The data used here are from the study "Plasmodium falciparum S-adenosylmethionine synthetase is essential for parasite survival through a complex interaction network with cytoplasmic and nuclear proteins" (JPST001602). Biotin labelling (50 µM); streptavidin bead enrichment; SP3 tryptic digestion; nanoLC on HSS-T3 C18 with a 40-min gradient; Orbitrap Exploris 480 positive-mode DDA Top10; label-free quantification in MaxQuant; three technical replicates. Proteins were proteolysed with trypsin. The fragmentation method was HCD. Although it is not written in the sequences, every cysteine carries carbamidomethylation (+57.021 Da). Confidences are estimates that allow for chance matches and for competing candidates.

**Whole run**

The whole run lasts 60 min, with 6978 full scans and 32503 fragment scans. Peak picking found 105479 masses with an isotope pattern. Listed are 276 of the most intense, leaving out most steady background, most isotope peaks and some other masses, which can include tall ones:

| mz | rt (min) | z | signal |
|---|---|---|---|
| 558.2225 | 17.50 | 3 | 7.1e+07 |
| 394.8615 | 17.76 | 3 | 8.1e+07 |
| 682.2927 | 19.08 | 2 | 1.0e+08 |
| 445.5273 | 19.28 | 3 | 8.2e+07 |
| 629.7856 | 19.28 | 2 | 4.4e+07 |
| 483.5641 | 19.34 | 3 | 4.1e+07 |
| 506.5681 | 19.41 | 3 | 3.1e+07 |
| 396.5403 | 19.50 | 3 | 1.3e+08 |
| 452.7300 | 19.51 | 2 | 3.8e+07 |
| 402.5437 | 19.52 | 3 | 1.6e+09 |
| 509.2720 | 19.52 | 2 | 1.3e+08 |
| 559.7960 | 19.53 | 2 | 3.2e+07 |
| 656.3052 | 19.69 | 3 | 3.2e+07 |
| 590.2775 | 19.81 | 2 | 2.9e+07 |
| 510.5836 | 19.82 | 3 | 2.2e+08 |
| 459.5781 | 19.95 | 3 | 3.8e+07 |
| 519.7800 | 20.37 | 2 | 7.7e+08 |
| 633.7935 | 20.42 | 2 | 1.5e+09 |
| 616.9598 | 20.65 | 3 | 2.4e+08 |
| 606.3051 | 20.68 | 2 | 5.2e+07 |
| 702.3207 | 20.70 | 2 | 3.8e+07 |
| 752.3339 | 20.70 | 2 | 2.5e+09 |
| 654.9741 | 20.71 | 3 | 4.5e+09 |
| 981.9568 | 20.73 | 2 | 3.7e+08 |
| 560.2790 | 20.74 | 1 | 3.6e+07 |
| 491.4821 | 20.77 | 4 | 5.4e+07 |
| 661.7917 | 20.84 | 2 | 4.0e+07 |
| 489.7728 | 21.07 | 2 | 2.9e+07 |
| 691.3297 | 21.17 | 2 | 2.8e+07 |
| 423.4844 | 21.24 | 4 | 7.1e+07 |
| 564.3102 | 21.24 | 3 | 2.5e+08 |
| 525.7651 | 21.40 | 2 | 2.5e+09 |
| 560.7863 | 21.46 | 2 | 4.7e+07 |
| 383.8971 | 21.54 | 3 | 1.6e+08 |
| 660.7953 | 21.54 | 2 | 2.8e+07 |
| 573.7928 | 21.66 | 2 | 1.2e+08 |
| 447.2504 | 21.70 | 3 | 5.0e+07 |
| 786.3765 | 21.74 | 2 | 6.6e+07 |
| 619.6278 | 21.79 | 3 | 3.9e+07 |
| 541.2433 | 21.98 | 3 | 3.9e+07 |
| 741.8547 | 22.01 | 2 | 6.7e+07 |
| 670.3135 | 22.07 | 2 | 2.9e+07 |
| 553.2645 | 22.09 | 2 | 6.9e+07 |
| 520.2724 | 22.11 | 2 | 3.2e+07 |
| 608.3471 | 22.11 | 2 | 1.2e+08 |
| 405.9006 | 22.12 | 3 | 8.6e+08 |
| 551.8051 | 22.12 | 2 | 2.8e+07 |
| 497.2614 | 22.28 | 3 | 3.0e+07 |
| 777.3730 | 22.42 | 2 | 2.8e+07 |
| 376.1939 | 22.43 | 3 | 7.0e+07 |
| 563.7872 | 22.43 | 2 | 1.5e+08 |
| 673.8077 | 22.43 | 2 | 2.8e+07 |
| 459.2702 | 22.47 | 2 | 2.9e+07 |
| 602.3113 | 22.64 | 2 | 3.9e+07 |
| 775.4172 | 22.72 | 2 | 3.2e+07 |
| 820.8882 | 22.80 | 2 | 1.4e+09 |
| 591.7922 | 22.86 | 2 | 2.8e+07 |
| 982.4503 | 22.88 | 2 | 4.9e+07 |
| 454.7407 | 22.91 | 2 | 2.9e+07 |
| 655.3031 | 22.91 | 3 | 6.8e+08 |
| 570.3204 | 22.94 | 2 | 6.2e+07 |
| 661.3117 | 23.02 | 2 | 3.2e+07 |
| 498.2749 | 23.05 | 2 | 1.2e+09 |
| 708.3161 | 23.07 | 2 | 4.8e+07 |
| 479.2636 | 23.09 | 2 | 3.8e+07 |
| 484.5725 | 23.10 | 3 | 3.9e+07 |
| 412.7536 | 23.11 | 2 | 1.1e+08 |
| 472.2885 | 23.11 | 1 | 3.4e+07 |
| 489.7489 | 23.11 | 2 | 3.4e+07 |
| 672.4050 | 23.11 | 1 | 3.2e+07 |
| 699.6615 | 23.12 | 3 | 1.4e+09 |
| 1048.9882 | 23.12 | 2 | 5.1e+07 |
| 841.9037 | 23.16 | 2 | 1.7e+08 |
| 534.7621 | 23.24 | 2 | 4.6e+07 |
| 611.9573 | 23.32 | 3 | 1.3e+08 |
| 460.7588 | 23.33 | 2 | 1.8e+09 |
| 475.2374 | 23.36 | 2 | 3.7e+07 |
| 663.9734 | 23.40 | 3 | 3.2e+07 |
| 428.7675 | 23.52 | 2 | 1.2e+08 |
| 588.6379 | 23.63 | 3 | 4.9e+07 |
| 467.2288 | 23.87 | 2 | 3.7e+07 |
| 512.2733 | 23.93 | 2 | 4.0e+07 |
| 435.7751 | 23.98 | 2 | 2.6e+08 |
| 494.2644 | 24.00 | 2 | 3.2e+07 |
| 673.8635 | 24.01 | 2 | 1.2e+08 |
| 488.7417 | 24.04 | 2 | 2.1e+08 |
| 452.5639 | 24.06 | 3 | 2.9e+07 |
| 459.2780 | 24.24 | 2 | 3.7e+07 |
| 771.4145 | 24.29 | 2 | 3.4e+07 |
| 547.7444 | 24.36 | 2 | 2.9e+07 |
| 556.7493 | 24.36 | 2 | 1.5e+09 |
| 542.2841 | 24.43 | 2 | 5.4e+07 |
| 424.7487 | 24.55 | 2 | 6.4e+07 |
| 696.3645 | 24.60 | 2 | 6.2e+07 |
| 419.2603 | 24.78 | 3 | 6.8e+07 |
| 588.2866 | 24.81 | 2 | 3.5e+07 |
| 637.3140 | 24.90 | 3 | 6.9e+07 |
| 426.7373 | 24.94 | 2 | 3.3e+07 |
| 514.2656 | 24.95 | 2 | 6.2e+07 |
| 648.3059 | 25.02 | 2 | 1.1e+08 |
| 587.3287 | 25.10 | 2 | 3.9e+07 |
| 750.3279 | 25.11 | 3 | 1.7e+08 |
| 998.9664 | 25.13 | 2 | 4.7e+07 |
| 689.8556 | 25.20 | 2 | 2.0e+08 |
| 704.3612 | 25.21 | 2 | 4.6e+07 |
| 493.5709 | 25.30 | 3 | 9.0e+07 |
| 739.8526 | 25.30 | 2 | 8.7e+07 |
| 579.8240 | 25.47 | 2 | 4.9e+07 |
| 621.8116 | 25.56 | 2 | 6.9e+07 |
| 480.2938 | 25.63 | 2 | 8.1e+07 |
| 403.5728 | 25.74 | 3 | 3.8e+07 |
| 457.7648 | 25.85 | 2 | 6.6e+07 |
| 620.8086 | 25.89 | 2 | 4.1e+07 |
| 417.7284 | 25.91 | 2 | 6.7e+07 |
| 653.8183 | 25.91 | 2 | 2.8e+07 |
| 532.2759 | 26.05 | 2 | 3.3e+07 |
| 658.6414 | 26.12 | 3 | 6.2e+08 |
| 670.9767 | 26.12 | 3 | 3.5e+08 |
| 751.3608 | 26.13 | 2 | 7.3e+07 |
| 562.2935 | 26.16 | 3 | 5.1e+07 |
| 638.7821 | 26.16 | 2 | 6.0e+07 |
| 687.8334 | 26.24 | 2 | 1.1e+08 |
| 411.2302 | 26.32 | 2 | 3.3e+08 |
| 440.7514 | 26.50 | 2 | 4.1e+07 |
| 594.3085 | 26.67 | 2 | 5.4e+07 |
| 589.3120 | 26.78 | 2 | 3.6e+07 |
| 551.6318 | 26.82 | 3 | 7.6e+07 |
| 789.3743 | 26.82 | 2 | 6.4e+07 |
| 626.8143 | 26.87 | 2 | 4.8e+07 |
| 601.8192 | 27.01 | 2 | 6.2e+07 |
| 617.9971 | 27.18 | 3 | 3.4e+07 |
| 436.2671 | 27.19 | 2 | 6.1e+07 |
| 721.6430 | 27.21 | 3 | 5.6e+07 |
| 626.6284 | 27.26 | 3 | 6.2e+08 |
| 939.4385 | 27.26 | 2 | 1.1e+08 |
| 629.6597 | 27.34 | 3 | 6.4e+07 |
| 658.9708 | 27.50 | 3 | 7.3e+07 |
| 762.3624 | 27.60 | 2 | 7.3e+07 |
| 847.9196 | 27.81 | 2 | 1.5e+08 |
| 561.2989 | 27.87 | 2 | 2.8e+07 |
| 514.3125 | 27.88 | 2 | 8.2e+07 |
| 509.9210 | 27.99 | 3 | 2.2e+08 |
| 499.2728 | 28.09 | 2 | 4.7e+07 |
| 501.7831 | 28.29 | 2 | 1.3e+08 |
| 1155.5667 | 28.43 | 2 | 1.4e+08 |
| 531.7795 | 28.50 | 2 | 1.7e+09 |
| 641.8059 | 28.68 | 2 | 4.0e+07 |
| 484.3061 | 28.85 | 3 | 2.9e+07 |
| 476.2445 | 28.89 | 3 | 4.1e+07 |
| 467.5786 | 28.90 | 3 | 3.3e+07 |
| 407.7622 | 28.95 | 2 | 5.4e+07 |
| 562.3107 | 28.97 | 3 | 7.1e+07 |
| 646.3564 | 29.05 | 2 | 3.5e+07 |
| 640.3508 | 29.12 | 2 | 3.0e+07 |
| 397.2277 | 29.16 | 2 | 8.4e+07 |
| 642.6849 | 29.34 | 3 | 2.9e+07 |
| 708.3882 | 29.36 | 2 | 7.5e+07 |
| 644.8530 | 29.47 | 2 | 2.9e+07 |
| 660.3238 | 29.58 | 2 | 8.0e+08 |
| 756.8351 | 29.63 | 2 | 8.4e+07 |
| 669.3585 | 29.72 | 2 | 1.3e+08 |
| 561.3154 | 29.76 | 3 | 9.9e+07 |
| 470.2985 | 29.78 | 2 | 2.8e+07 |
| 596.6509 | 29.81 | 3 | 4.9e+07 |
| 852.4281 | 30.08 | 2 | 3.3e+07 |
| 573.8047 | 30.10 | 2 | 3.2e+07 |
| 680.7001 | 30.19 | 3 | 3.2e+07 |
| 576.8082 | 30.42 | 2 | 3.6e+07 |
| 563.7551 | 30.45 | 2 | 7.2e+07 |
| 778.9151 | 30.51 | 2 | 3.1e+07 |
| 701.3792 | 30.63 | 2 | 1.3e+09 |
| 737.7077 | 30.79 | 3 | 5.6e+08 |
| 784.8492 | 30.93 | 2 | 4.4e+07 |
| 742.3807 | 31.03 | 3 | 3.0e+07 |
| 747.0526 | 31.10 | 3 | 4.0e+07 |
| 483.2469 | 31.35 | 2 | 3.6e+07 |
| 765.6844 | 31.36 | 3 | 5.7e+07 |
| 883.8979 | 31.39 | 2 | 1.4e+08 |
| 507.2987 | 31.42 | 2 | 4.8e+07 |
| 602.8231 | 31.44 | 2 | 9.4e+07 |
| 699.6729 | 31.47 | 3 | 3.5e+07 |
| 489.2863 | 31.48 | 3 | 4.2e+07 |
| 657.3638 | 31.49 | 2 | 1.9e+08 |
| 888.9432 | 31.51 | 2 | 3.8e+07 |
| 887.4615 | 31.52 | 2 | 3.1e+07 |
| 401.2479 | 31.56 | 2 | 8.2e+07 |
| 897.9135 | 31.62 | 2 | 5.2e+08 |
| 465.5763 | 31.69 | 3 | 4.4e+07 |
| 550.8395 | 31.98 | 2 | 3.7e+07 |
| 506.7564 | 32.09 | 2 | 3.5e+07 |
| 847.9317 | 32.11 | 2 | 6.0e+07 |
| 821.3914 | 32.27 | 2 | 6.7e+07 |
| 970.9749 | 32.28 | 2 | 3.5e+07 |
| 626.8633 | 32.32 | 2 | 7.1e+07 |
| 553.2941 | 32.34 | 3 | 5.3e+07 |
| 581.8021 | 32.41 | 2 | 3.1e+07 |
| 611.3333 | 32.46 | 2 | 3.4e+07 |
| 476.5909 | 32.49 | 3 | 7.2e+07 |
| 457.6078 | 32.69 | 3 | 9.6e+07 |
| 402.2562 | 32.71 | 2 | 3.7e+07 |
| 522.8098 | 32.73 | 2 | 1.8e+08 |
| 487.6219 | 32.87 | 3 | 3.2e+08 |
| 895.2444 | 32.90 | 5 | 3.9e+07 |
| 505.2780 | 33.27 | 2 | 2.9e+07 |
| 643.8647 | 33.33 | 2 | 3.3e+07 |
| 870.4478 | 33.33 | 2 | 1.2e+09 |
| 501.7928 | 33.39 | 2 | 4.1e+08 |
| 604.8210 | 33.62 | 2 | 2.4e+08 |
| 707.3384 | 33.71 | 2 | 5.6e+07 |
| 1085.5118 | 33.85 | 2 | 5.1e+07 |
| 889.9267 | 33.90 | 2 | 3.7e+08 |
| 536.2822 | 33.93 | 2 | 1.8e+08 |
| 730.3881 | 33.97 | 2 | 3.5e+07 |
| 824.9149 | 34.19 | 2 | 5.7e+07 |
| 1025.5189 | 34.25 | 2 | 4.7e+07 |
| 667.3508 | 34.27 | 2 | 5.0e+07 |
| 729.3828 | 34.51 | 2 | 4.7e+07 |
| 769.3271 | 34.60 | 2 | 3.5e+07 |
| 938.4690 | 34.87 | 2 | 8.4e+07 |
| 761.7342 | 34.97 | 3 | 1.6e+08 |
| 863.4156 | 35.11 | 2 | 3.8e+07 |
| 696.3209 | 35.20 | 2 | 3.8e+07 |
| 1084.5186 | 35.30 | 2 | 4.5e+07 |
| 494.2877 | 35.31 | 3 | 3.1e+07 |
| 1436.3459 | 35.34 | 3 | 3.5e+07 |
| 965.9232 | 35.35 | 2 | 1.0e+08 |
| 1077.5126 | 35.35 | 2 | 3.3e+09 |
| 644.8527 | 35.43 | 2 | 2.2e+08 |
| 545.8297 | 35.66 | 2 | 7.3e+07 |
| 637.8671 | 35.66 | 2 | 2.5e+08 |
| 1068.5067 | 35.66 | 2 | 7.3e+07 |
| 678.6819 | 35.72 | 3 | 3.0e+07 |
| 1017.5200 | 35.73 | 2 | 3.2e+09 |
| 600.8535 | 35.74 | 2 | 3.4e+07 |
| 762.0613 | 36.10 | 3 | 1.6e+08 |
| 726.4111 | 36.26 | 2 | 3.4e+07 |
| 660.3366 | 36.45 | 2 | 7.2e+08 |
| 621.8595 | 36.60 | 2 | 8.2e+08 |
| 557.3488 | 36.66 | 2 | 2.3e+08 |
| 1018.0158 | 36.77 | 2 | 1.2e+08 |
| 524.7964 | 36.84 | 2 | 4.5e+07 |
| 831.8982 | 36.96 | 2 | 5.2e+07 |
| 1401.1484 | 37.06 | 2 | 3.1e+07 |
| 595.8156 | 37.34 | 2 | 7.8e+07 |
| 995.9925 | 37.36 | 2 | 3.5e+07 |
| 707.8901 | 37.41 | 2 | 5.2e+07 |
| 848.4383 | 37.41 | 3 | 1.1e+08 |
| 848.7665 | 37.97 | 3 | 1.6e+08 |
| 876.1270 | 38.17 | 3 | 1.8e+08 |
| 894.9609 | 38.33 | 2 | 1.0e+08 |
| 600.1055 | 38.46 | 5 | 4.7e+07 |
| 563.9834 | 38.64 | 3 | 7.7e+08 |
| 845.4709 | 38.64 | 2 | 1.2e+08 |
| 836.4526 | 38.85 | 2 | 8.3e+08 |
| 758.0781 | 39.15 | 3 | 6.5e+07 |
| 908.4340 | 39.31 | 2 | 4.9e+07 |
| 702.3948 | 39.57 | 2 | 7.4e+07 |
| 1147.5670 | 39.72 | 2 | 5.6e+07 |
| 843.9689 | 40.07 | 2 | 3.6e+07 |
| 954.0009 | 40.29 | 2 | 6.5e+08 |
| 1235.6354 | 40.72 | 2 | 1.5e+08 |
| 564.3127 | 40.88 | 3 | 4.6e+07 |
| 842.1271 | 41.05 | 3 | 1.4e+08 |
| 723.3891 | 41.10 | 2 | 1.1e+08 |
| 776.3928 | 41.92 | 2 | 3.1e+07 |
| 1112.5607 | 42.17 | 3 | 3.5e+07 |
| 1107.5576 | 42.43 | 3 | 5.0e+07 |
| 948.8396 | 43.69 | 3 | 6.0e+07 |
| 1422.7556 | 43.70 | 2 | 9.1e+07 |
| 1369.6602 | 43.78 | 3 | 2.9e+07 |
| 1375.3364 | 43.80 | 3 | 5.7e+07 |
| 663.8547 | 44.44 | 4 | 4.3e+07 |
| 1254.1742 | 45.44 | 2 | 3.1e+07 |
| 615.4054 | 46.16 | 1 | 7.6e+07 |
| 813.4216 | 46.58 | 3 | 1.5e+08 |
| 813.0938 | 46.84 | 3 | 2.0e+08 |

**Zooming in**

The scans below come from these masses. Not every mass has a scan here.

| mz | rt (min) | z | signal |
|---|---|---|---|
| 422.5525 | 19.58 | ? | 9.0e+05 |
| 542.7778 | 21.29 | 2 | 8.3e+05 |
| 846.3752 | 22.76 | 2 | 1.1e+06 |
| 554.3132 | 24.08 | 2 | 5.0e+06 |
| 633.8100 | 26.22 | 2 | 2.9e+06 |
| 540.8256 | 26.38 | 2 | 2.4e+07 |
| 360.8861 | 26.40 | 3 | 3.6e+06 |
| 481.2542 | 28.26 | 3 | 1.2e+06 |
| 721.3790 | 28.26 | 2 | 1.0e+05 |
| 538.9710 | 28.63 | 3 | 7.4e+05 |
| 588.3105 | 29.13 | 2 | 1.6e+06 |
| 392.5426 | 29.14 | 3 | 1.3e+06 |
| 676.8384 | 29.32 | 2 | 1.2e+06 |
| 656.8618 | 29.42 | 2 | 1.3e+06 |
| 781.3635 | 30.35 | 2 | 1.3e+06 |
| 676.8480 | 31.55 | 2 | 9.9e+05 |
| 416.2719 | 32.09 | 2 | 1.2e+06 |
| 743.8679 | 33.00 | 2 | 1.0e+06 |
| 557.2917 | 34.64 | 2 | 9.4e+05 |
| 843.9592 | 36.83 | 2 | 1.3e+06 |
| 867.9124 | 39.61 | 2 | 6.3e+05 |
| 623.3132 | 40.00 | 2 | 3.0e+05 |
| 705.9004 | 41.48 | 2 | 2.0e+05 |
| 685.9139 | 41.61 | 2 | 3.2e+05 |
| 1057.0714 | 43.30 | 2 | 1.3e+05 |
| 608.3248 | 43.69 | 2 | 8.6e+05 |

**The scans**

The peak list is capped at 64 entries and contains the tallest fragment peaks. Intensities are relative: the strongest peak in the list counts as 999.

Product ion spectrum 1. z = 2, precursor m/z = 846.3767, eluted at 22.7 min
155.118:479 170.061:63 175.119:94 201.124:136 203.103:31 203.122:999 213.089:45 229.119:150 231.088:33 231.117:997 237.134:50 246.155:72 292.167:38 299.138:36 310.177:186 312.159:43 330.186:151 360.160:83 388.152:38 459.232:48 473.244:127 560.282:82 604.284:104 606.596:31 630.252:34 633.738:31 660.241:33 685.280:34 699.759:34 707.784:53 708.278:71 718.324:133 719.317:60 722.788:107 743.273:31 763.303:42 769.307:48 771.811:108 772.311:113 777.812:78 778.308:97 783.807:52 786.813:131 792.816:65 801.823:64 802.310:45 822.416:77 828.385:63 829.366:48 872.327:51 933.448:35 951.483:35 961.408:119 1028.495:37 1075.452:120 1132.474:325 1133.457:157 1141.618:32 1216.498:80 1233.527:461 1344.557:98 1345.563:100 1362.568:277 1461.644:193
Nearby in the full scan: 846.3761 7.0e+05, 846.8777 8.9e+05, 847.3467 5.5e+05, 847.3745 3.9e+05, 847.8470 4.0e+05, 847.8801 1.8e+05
Matches:
1. VMVETGNDQNMYYK - 99%
Fragment assignments: 201.124 [int. VE-CO]; 203.122 [a2]; 229.119 [int. VE]; 231.117 [b2]; 292.167 [y2-H2O]; 310.177 [y2]; 330.186 [b3]; 360.160 [int. MVE]; 459.232 [b4]; 473.244 [y3]; 560.282 [b5]; 604.284 [y4]; 718.324 [y5]; 829.366 [y6-NH3]; 961.408 [y7]; 1075.452 [y8]; 1132.474 [y9]; 1216.498 [y10-NH3]; 1233.527 [y10]; 1344.557 [y11-H2O]; 1345.563 [y11-NH3]; 1362.568 [y11]; 1461.644 [y12]

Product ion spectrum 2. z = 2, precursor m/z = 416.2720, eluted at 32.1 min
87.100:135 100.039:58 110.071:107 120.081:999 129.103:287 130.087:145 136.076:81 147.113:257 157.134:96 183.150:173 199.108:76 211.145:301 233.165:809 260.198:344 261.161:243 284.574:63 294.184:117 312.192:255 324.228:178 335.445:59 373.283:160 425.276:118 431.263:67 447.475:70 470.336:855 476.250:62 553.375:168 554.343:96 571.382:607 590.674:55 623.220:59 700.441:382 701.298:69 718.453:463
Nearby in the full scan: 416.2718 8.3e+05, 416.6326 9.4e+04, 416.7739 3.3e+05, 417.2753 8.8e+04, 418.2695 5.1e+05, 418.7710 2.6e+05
Matches:
1. IFTPLLK - 98%
Fragment assignments: 120.081 [F immonium]; 129.103 [y1-H2O]; 130.087 [y1-NH3]; 147.113 [y1]; 183.150 [int. PL-CO]; 199.108 [int. TP]; 211.145 [int. PL]; 233.165 [a2]; 260.198 [y2]; 261.161 [b2]; 294.184 [int. TPL-H2O]; 312.192 [int. TPL]; 324.228 [int. PLL]; 373.283 [y3]; 425.276 [int. TPLL]; 470.336 [y4]; 553.375 [y5-H2O]; 571.382 [y5]; 700.441 [y6-H2O]; 718.453 [y6]

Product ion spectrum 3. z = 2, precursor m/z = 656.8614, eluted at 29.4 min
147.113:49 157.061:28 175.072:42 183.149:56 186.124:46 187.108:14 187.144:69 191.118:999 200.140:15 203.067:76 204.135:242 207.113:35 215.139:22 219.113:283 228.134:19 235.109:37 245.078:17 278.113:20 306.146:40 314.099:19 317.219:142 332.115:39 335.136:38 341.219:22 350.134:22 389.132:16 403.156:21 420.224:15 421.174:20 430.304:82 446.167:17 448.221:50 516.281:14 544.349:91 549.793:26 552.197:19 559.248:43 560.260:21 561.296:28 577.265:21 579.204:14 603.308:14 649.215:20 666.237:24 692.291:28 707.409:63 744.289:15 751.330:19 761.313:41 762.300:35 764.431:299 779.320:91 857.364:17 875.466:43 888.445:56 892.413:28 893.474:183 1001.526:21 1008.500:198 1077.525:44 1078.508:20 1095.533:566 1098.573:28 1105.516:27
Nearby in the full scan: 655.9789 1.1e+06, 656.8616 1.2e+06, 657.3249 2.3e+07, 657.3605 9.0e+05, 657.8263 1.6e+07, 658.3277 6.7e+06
Matches:
1. TIPLDAVDINNK - 90%
Fragment assignments: 147.113 [y1]; 187.144 [a2]; 215.139 [b2]; 549.793 [y10++]; 603.308 [y5]; 888.445 [y8]; 1001.526 [y9]; 1098.573 [y10]
Likely also present: AFSDEGYNLLGK [z=2] - 204.135 [y2]; 219.113 [b2]; 306.146 [b3]; 317.219 [y3]; 421.174 [b4]; 430.304 [y4]; 544.349 [y5]; 707.409 [y6]; 764.431 [y7]; 893.474 [y8]; 1008.500 [y9]; 1095.533 [y10]

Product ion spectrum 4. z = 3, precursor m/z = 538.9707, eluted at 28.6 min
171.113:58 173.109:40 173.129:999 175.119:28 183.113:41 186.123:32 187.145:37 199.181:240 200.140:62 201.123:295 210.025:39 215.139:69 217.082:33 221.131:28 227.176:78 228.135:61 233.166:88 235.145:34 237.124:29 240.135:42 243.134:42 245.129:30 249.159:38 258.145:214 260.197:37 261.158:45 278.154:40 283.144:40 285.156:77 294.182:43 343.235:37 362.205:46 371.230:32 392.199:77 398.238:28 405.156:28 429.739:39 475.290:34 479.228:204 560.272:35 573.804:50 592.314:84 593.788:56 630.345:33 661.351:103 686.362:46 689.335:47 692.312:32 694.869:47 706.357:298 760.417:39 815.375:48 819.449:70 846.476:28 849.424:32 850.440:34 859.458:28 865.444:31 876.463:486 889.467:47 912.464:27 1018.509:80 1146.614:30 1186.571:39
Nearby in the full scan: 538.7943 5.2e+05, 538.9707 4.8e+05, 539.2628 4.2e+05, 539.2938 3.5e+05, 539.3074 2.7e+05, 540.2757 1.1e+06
Matches:
1. LLELKEEVGELSQK - 99%
Fragment assignments: 199.181 [a2]; 227.176 [b2]; 258.145 [y2-NH3]; 362.205 [y3]; 371.230 [int. ELK]; 475.290 [y4]; 573.804 [y10++]; 630.345 [y11++]; 661.351 [y6]; 686.362 [y12-NH3++]; 694.869 [y12++]; 760.417 [y7]; 889.467 [y8]; 1018.509 [y9]; 1146.614 [y10]

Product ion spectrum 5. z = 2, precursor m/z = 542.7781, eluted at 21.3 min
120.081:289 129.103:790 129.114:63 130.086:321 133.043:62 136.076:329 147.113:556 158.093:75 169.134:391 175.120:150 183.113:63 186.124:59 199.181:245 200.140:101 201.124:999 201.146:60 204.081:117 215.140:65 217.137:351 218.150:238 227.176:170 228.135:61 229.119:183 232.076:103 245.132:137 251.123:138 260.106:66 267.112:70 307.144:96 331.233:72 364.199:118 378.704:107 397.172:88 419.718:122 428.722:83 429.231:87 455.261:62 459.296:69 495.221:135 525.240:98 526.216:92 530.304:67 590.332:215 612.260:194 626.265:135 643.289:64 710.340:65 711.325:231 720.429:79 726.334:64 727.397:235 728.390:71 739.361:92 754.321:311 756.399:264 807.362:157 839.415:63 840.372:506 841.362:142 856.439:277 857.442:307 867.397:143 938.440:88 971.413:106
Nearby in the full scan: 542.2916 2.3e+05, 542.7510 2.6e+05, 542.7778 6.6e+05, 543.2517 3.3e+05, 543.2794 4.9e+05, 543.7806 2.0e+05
Matches:
1. DIEHMQIAK - 99%
Fragment assignments: 129.103 [y1-H2O]; 130.086 [y1-NH3]; 147.113 [y1]; 200.140 [y2-H2O]; 201.124 [a2]; 218.150 [y2]; 229.119 [b2]; 331.233 [y3]; 364.199 [y6++]; 419.718 [y7-H2O++]; 428.722 [y7++]; 459.296 [y4]; 495.221 [b4]; 590.332 [y5]; 626.265 [b5]; 727.397 [y6]; 754.321 [b6]; 839.415 [y7-NH3]; 856.439 [y7]; 867.397 [b7]; 938.440 [b8]

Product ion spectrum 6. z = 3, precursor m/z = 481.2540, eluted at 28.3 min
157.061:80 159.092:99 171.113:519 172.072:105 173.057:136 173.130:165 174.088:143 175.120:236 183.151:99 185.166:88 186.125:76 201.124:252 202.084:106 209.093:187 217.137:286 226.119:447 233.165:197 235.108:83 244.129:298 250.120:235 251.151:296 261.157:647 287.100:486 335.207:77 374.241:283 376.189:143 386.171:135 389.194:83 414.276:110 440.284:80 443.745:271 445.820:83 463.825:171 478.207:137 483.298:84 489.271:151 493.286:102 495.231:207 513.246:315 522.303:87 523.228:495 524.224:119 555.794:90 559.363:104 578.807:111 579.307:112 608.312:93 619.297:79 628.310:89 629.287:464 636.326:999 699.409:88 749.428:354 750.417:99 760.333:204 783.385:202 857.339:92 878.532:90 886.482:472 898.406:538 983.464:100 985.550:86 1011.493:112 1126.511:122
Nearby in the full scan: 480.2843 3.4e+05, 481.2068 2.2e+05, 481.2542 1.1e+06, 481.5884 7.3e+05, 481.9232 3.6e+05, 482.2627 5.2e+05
Matches:
1. AVDGNVHLFDINK - 99%
Fragment assignments: 171.113 [b2]; 244.129 [y2-NH3]; 261.157 [y2]; 287.100 [int. DGN]; 374.241 [y3]; 376.189 [int. LFD]; 386.171 [int. VDGN]; 443.745 [y7++]; 489.271 [y4]; 493.286 [y8++]; 513.246 [int. HLFD]; 578.807 [y10++]; 579.307 [y10++ isotope]; 636.326 [y5]; 749.428 [y6]; 886.482 [y7]; 985.550 [y8]

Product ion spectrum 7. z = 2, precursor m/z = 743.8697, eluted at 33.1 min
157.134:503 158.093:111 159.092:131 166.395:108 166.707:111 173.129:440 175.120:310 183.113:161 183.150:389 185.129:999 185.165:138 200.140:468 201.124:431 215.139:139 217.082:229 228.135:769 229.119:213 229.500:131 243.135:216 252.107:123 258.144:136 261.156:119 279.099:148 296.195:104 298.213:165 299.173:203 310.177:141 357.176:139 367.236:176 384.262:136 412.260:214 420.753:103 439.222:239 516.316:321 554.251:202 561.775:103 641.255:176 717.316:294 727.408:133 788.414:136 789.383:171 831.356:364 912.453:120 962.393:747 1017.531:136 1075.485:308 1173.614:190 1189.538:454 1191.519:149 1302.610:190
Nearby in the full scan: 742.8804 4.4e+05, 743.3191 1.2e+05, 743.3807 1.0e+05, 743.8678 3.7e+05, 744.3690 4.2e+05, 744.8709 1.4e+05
Matches:
1. IALNIMNYDYEK - 99%
Fragment assignments: 157.134 [a2]; 185.129 [b2]; 258.144 [y2-H2O]; 298.213 [b3]; 299.173 [int. ALN]; 384.262 [a4]; 412.260 [b4]; 439.222 [y3]; 554.251 [y4]; 717.316 [y5]; 831.356 [y6]; 962.393 [y7]; 1075.485 [y8]; 1189.538 [y9]; 1302.610 [y10]

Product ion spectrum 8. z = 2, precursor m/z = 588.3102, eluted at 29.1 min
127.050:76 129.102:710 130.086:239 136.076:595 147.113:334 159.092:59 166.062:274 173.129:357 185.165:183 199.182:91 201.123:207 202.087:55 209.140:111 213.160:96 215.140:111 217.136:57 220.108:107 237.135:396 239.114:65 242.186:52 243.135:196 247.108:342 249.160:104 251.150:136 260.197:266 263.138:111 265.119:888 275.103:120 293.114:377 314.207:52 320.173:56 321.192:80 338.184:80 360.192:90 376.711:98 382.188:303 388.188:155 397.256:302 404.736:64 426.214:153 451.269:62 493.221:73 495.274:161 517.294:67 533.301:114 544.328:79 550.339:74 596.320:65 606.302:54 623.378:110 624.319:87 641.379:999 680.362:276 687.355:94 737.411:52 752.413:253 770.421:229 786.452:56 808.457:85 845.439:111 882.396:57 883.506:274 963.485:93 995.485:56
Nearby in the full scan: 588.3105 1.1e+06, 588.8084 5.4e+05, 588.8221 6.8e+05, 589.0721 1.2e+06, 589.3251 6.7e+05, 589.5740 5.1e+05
Matches:
1. EYLEPFHLK - 99%
Fragment assignments: 129.102 [y1-H2O]; 130.086 [y1-NH3]; 136.076 [Y immonium]; 147.113 [y1]; 215.140 [int. LE-CO]; 242.186 [y2-H2O]; 243.135 [int. LE]; 251.150 [int. HL]; 260.197 [y2]; 265.119 [a2]; 275.103 [b2-H2O]; 293.114 [b2]; 321.192 [y5++]; 376.711 [y6-H2O++]; 382.188 [int. PFH]; 388.188 [b3-H2O]; 397.256 [y3]; 495.274 [int. PFHL]; 544.328 [y4]; 641.379 [y5]; 752.413 [y6-H2O]; 770.421 [y6]; 883.506 [y7]
Likely also present: VHTVLISTQHAEDIKYEQLK [z=4] - 237.135 [b2]; 338.184 [b3]; 550.339 [b5]; 680.362 [y5]; 808.457 [y6]

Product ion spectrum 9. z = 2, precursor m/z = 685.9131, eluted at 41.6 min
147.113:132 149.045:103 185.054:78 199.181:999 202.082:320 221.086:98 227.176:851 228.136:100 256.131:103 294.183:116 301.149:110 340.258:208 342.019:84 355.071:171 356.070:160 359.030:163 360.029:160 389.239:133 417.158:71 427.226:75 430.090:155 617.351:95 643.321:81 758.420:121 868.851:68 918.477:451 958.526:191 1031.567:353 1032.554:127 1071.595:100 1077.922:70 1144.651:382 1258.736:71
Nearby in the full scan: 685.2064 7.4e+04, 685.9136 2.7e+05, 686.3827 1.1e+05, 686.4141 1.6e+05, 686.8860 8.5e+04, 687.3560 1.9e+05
Matches:
1. ILLLSDVDLLEK - 99%
Fragment assignments: 147.113 [y1]; 199.181 [a2]; 227.176 [b2]; 340.258 [b3]; 389.239 [y3]; 617.351 [y5]; 918.477 [y8]; 1031.567 [y9]; 1144.651 [y10]

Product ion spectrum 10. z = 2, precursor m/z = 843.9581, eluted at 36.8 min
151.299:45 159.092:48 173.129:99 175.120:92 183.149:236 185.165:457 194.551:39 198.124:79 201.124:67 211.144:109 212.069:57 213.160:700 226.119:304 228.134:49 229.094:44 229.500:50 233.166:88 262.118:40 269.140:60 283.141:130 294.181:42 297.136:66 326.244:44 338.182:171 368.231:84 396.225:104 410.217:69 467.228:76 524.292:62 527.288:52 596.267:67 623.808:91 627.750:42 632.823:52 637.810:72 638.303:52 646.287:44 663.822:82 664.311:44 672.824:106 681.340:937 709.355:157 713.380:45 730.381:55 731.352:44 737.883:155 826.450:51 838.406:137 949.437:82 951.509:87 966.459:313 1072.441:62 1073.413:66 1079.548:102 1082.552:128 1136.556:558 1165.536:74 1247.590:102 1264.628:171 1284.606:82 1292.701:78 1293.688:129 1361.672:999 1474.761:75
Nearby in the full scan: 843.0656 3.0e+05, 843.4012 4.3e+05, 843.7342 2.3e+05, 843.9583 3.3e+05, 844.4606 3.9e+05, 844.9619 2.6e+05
Matches:
1. VLLPQGIQELEEYR - 99%
Fragment assignments: 175.120 [y1]; 183.149 [int. LP-CO]; 185.165 [a2]; 198.124 [int. PQ-CO]; 211.144 [int. LP]; 213.160 [b2]; 226.119 [int. PQ]; 283.141 [int. PQG]; 326.244 [b3]; 338.182 [y2]; 396.225 [int. LPQG]; 467.228 [y3]; 596.267 [y4]; 623.808 [y10-H2O++]; 632.823 [y10++]; 672.824 [y11-NH3++]; 681.340 [y11++]; 709.355 [y5]; 737.883 [y12++]; 838.406 [y6]; 949.437 [y7-NH3]; 966.459 [y7]; 1079.548 [y8]; 1136.556 [y9]; 1247.590 [y10-NH3]; 1264.628 [y10]; 1361.672 [y11]; 1474.761 [y12]

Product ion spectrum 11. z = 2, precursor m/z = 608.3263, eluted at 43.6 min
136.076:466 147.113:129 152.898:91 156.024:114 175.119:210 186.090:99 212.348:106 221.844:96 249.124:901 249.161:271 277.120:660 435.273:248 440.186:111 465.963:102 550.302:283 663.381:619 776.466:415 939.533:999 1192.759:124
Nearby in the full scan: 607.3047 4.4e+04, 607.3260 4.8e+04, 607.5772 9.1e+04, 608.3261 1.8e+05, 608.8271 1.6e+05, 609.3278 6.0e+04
Matches:
1. FEYILDFLR - 99%
Fragment assignments: 136.076 [Y immonium]; 175.119 [y1]; 249.124 [a2]; 277.120 [b2]; 435.273 [y3]; 440.186 [b3]; 550.302 [y4]; 663.381 [y5]; 776.466 [y6]; 939.533 [y7]

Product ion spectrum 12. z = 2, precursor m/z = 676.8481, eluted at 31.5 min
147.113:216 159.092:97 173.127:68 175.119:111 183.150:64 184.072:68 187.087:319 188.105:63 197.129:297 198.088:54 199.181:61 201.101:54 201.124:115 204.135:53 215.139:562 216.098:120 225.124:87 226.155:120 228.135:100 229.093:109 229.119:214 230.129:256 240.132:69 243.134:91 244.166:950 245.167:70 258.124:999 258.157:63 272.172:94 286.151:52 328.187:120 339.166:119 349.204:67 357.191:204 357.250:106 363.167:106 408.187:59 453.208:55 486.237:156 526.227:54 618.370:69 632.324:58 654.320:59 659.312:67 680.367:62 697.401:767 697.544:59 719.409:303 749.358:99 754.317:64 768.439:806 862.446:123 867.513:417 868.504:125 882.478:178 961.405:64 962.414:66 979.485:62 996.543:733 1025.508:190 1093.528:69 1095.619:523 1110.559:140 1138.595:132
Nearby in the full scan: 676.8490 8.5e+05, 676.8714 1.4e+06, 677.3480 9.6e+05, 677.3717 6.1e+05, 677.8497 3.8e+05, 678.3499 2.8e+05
Matches:
1. ELNNYTNFLPK - 99%
Fragment assignments: 147.113 [y1]; 215.139 [a2]; 225.124 [b2-H2O]; 226.155 [y2-H2O]; 243.134 [b2]; 244.166 [y2]; 339.166 [b3-H2O]; 357.250 [y3]; 363.167 [int. TNF]; 453.208 [b4-H2O]; 526.227 [int. YTNF]; 719.409 [y6]; 882.478 [y7]; 979.485 [y8-NH3]; 1093.528 [y9-NH3]; 1110.559 [y9]
Likely also present: AWVEVAPLNTPR [z=2] - 175.119 [y1]; 258.124 [b2]; 272.172 [y2]; 357.191 [b3]; 486.237 [b4]; 697.401 [y6]; 768.439 [y7]; 996.543 [y9]; 1095.619 [y10]

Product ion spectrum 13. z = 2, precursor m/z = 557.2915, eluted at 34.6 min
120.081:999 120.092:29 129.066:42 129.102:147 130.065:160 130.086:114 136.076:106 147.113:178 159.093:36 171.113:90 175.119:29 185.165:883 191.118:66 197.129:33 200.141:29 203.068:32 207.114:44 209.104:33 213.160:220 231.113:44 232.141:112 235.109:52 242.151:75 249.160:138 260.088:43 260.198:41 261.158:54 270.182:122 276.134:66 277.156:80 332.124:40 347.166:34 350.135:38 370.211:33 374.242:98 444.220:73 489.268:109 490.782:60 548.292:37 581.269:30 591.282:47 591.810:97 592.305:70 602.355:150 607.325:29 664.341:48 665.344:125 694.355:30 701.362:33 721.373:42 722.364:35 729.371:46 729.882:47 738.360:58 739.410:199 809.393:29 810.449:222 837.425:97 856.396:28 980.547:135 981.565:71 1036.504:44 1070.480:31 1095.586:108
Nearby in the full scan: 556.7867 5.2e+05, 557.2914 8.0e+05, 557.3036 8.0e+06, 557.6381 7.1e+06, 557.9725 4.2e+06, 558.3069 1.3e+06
Matches:
1. IYVFFPN[+0.9840]GR - 95%
Fragment assignments: 120.081 [F immonium]; 136.076 [Y immonium]; 175.119 [y1]; 232.141 [y2]; 249.160 [a2]; 277.156 [b2]; 347.166 [y3]; 444.220 [y4]; 591.282 [y5]; 738.360 [y6]; 837.425 [y7]

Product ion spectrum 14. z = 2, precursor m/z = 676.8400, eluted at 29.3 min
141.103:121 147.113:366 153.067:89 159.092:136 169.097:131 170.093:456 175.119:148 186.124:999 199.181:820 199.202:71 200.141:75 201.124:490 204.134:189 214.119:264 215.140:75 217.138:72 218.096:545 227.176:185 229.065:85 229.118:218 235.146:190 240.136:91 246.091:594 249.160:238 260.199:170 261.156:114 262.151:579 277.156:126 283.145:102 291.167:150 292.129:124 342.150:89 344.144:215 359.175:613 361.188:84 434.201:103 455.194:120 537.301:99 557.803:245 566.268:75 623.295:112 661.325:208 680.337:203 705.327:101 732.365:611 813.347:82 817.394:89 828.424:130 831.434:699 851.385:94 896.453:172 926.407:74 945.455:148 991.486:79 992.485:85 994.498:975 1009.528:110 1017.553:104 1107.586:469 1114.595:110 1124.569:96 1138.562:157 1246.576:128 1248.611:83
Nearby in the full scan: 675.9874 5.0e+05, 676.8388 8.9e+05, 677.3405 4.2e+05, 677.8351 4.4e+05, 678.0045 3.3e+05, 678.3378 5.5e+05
Matches:
1. NMLYVANIGDSR - 99%
Fragment assignments: 175.119 [y1]; 218.096 [a2]; 229.065 [b2-NH3]; 246.091 [b2]; 262.151 [y2]; 342.150 [b3-NH3]; 359.175 [b3]; 434.201 [y4]; 661.325 [y6]; 732.365 [y7]; 831.434 [y8]; 994.498 [y9]; 1107.586 [y10]

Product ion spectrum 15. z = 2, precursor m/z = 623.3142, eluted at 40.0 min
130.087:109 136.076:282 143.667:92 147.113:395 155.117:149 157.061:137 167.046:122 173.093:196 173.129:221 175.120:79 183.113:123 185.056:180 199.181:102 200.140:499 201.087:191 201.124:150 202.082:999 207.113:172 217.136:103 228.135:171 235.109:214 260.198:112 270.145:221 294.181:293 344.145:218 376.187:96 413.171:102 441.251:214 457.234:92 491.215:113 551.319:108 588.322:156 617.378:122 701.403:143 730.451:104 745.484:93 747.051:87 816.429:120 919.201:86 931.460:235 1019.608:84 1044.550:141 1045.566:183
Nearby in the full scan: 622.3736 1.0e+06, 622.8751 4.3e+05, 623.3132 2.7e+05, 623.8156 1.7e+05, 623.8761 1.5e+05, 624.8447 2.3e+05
Matches:
1. SNIDDIFFFK - 99%
Fragment assignments: 130.087 [y1-NH3]; 147.113 [y1]; 185.056 [b2-NH3]; 200.140 [int. NI-CO]; 202.082 [b2]; 228.135 [int. NI]; 294.181 [y2]; 344.145 [int. IDD]; 376.187 [int. DIF]; 413.171 [b4-NH3]; 441.251 [y3]; 491.215 [int. DDIF]; 588.322 [y4]; 701.403 [y5]; 816.429 [y6]; 931.460 [y7]; 1044.550 [y8]

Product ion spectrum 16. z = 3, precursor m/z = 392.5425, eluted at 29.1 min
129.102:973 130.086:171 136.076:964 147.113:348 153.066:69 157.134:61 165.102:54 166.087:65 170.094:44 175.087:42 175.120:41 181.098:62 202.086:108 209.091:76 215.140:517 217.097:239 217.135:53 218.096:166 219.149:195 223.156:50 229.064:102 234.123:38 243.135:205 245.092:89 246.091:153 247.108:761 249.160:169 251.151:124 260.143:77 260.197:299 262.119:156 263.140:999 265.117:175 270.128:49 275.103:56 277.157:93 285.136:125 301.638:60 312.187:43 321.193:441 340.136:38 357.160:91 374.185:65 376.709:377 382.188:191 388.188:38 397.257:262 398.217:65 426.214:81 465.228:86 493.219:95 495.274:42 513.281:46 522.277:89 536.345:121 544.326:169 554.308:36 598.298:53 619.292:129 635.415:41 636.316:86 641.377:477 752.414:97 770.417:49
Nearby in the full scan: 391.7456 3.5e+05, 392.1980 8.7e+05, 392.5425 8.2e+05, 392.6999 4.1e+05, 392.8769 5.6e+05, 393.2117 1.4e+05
The same neutral mass as scan 8, at another charge and at about the same time. Shared peaks include that scan's y1, y2, y3, y4, y5, y5++ and y6.
Matches:
1. EYLEPFHLK - 99%
Fragment assignments: 129.102 [y1-H2O]; 130.086 [y1-NH3]; 136.076 [Y immonium]; 147.113 [y1]; 260.197 [y2]; 265.117 [a2]; 275.103 [b2-H2O]; 321.193 [y5++]; 376.709 [y6-H2O++]; 382.188 [int. PFH]; 388.188 [b3-H2O]; 397.257 [y3]; 398.217 [int. FHL]; 495.274 [int. PFHL]; 544.326 [y4]; 641.377 [y5]; 752.414 [y6-H2O]; 770.417 [y6]

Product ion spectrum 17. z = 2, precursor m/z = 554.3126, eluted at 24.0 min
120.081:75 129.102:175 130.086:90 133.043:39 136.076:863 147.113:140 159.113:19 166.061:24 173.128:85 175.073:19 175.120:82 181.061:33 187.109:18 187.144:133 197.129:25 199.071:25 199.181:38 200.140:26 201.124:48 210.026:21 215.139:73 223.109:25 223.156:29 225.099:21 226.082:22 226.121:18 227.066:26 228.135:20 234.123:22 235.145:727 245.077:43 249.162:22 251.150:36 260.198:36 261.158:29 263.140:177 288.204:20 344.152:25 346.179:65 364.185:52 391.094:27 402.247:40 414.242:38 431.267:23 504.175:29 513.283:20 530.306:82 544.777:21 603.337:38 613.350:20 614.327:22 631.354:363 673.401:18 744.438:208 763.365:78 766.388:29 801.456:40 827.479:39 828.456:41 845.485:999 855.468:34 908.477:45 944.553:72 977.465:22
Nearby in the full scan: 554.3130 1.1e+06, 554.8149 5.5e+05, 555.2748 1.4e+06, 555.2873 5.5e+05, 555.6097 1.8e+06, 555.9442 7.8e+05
Matches:
1. YVTLTQNIR - 99%
Fragment assignments: 136.076 [Y immonium]; 173.128 [int. VT-CO]; 175.120 [y1]; 187.144 [int. TL-CO]; 197.129 [int. TL-H2O]; 200.140 [int. NI-CO]; 201.124 [int. VT]; 215.139 [int. TL]; 228.135 [int. NI]; 235.145 [a2]; 263.140 [b2]; 288.204 [y2]; 346.179 [b3-H2O]; 364.185 [b3]; 402.247 [y3]; 414.242 [y7-H2O++]; 513.283 [y4-NH3]; 530.306 [y4]; 614.327 [y5-NH3]; 631.354 [y5]; 744.438 [y6]; 827.479 [y7-H2O]; 828.456 [y7-NH3]; 845.485 [y7]; 944.553 [y8]

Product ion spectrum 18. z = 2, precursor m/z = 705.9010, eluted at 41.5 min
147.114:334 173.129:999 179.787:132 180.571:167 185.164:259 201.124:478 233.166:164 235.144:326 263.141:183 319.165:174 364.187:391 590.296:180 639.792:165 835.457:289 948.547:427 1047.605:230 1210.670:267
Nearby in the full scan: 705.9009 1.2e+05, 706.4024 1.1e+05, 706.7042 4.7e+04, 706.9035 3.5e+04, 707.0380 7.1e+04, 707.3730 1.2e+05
Matches:
1. SIYVIDDFVLVK - 90%
Fragment assignments: 147.114 [y1]; 173.129 [a2]; 201.124 [b2]; 235.144 [int. YV-CO]; 263.141 [int. YV]; 364.187 [b3]; 835.457 [y7]; 948.547 [y8]; 1047.605 [y9]; 1210.670 [y10]

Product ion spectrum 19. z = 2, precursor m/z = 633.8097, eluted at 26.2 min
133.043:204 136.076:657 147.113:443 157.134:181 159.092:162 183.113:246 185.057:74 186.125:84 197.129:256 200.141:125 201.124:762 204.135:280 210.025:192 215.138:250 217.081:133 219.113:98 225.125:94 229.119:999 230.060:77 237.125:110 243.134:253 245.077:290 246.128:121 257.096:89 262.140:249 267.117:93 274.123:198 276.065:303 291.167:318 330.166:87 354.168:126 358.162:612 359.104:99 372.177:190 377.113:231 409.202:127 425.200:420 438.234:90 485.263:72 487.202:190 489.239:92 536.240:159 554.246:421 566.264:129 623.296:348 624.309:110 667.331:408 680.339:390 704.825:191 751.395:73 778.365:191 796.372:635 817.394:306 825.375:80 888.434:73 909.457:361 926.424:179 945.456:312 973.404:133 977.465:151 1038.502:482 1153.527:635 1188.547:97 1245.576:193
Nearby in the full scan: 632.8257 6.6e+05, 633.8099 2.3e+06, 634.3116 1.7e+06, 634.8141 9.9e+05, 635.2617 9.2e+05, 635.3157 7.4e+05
Matches:
1. IDEIEIEYDK - 99%
Fragment assignments: 136.076 [Y immonium]; 147.113 [y1]; 201.124 [a2]; 215.138 [int. EI-CO]; 217.081 [int. DE-CO]; 225.125 [int. EI-H2O]; 229.119 [b2]; 243.134 [int. EI]; 245.077 [int. DE]; 262.140 [y2]; 330.166 [a3]; 354.168 [int. EIE-H2O]; 358.162 [b3]; 372.177 [int. EIE]; 425.200 [y3]; 485.263 [int. EIEI]; 487.202 [int. DEIE]; 536.240 [y4-H2O]; 554.246 [y4]; 667.331 [y5]; 778.365 [y6-H2O]; 796.372 [y6]; 909.457 [y7]; 1038.502 [y8]; 1153.527 [y9]

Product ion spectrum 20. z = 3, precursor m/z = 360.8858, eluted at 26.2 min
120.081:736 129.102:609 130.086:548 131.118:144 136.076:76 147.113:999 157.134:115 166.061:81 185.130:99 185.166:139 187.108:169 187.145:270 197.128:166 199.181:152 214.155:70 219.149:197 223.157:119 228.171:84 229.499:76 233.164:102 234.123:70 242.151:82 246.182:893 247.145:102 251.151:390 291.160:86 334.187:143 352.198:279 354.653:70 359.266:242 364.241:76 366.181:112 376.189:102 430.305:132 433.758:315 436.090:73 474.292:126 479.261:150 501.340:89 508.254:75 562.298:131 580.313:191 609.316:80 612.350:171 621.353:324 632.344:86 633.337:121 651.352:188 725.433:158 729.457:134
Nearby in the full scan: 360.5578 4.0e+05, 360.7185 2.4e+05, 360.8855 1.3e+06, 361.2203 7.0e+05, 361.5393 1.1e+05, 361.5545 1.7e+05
Matches:
1. TLHIDAAIVK - 99%
Fragment assignments: 129.102 [y1-H2O]; 130.086 [y1-NH3]; 147.113 [y1]; 157.134 [int. AI-CO]; 185.130 [int. AI]; 187.145 [a2]; 197.128 [b2-H2O]; 223.157 [int. LH-CO]; 228.171 [y2-H2O]; 246.182 [y2]; 251.151 [int. LH]; 334.187 [b3-H2O]; 352.198 [b3]; 359.266 [y3]; 430.305 [y4]; 433.758 [y8++]; 479.261 [int. LHID]; 501.340 [y5]; 562.298 [b5-H2O]; 580.313 [b5]; 633.337 [b6-H2O]; 651.352 [b6]; 729.457 [y7]

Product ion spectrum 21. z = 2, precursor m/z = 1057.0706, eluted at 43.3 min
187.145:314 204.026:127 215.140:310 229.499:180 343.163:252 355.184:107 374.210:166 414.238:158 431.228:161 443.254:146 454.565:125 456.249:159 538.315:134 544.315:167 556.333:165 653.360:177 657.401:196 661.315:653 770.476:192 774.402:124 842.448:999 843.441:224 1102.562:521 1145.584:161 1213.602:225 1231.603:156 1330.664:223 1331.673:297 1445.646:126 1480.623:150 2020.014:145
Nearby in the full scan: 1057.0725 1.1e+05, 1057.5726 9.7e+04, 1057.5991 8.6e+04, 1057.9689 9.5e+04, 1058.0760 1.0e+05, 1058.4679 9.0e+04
Matches:
1. TLIDLNIVEPYPPLCDIK - 90%
Fragment assignments: 187.145 [a2]; 215.140 [b2]; 343.163 [int. DLN]; 443.254 [b4]; 456.249 [int. IDLN]; 538.315 [b5-H2O]; 556.333 [b5]; 653.360 [b6-NH3]; 842.448 [y7]; 1102.562 [y9]; 1213.602 [y10-H2O]; 1231.603 [y10]; 1330.664 [y11]; 1331.673 [y11 isotope]

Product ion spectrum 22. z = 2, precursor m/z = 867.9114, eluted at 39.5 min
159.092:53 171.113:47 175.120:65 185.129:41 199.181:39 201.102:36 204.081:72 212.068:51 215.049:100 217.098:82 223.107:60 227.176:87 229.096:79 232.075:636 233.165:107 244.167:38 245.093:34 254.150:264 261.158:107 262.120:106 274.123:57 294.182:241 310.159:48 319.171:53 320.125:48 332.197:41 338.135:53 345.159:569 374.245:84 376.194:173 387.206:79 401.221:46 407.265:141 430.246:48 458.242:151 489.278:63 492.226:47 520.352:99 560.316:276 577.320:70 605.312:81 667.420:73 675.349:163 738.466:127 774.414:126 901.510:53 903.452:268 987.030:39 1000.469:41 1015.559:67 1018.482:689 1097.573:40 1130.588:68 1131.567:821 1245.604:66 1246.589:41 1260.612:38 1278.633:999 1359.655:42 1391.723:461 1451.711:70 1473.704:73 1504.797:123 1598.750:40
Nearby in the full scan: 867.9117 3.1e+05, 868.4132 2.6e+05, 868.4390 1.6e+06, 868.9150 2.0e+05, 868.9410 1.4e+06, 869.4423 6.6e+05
Matches:
1. FNNNDDNYAFLLFK - 90%
Fragment assignments: 245.093 [b2-NH3]; 262.120 [b2]; 294.182 [y2]; 407.265 [y3]; 520.352 [y4]; 667.420 [y5]; 738.466 [y6]; 901.510 [y7]; 1015.559 [y8]; 1130.588 [y9]; 1245.604 [y10]; 1359.655 [y11]; 1473.704 [y12]
Likely also present: ACILFIDEVDAIGGSR [z=2] - 175.120 [y1]; 232.075 [b2]; 319.171 [y3]; 345.159 [b3]; 376.194 [y4]; 458.242 [b4]; 489.278 [y5]; 560.316 [y6]; 605.312 [b5]; 774.414 [y8]; 903.452 [y9]; 1018.482 [y10]; 1131.567 [y11]; 1278.633 [y12]; 1391.723 [y13]; 1504.797 [y14]

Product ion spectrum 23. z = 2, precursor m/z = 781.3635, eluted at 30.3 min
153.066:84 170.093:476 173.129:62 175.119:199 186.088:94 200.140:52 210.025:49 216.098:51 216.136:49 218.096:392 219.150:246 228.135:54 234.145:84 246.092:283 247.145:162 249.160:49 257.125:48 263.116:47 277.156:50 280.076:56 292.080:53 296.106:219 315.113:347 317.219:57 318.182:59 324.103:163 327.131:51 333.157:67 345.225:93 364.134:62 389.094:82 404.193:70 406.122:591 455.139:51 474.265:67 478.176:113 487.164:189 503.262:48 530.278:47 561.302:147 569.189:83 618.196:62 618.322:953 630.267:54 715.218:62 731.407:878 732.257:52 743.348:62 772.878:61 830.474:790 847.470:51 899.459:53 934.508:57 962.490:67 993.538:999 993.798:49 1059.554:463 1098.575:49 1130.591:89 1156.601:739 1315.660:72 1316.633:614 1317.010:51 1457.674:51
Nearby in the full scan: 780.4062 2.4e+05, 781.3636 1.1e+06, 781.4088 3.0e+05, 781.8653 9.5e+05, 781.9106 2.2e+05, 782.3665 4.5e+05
Matches:
1. NMCYYVLGSEAVR - 99%
Fragment assignments: 175.119 [y1]; 218.096 [a2]; 246.092 [b2]; 292.080 [int. MC]; 296.106 [int. CY-CO]; 324.103 [int. CY]; 345.225 [y3]; 389.094 [b3-NH3]; 406.122 [b3]; 455.139 [int. MCY]; 474.265 [y4]; 487.164 [int. CYY]; 561.302 [y5]; 569.189 [b4]; 618.322 [y6]; 715.218 [b5-NH3]; 731.407 [y7]; 732.257 [b5]; 830.474 [y8]; 993.538 [y9]; 1156.601 [y10]; 1316.633 [y11]

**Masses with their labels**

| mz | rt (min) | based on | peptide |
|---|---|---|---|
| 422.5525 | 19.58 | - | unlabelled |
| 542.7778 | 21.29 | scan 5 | DIEHMQIAK |
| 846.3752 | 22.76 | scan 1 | VMVETGNDQNMYYK |
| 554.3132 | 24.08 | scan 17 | YVTLTQNIR |
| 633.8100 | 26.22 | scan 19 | IDEIEIEYDK |
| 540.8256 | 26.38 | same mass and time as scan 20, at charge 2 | TLHIDAAIVK |
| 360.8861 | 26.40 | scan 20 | TLHIDAAIVK |
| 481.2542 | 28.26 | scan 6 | AVDGNVHLFDINK |
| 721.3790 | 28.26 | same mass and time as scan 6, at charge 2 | AVDGNVHLFDINK |
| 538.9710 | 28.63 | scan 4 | LLELKEEVGELSQK |
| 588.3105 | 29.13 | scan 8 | EYLEPFHLK |
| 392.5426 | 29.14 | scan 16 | EYLEPFHLK |
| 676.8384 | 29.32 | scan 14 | NMLYVANIGDSR |
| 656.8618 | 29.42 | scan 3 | TIPLDAVDINNK |
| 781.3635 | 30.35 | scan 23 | NMCYYVLGSEAVR |
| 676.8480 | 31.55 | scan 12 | ELNNYTNFLPK |
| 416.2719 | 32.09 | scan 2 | IFTPLLK |
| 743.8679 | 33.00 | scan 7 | IALNIMNYDYEK |
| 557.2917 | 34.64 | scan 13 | IYVFFPN[+0.9840]GR |
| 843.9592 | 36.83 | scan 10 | VLLPQGIQELEEYR |
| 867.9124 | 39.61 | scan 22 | FNNNDDNYAFLLFK |
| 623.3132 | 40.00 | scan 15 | SNIDDIFFFK |
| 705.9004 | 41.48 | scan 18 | SIYVIDDFVLVK |
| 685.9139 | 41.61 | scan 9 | ILLLSDVDLLEK |
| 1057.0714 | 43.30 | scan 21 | TLIDLNIVEPYPPLCDIK |
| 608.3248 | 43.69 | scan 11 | FEYILDFLR |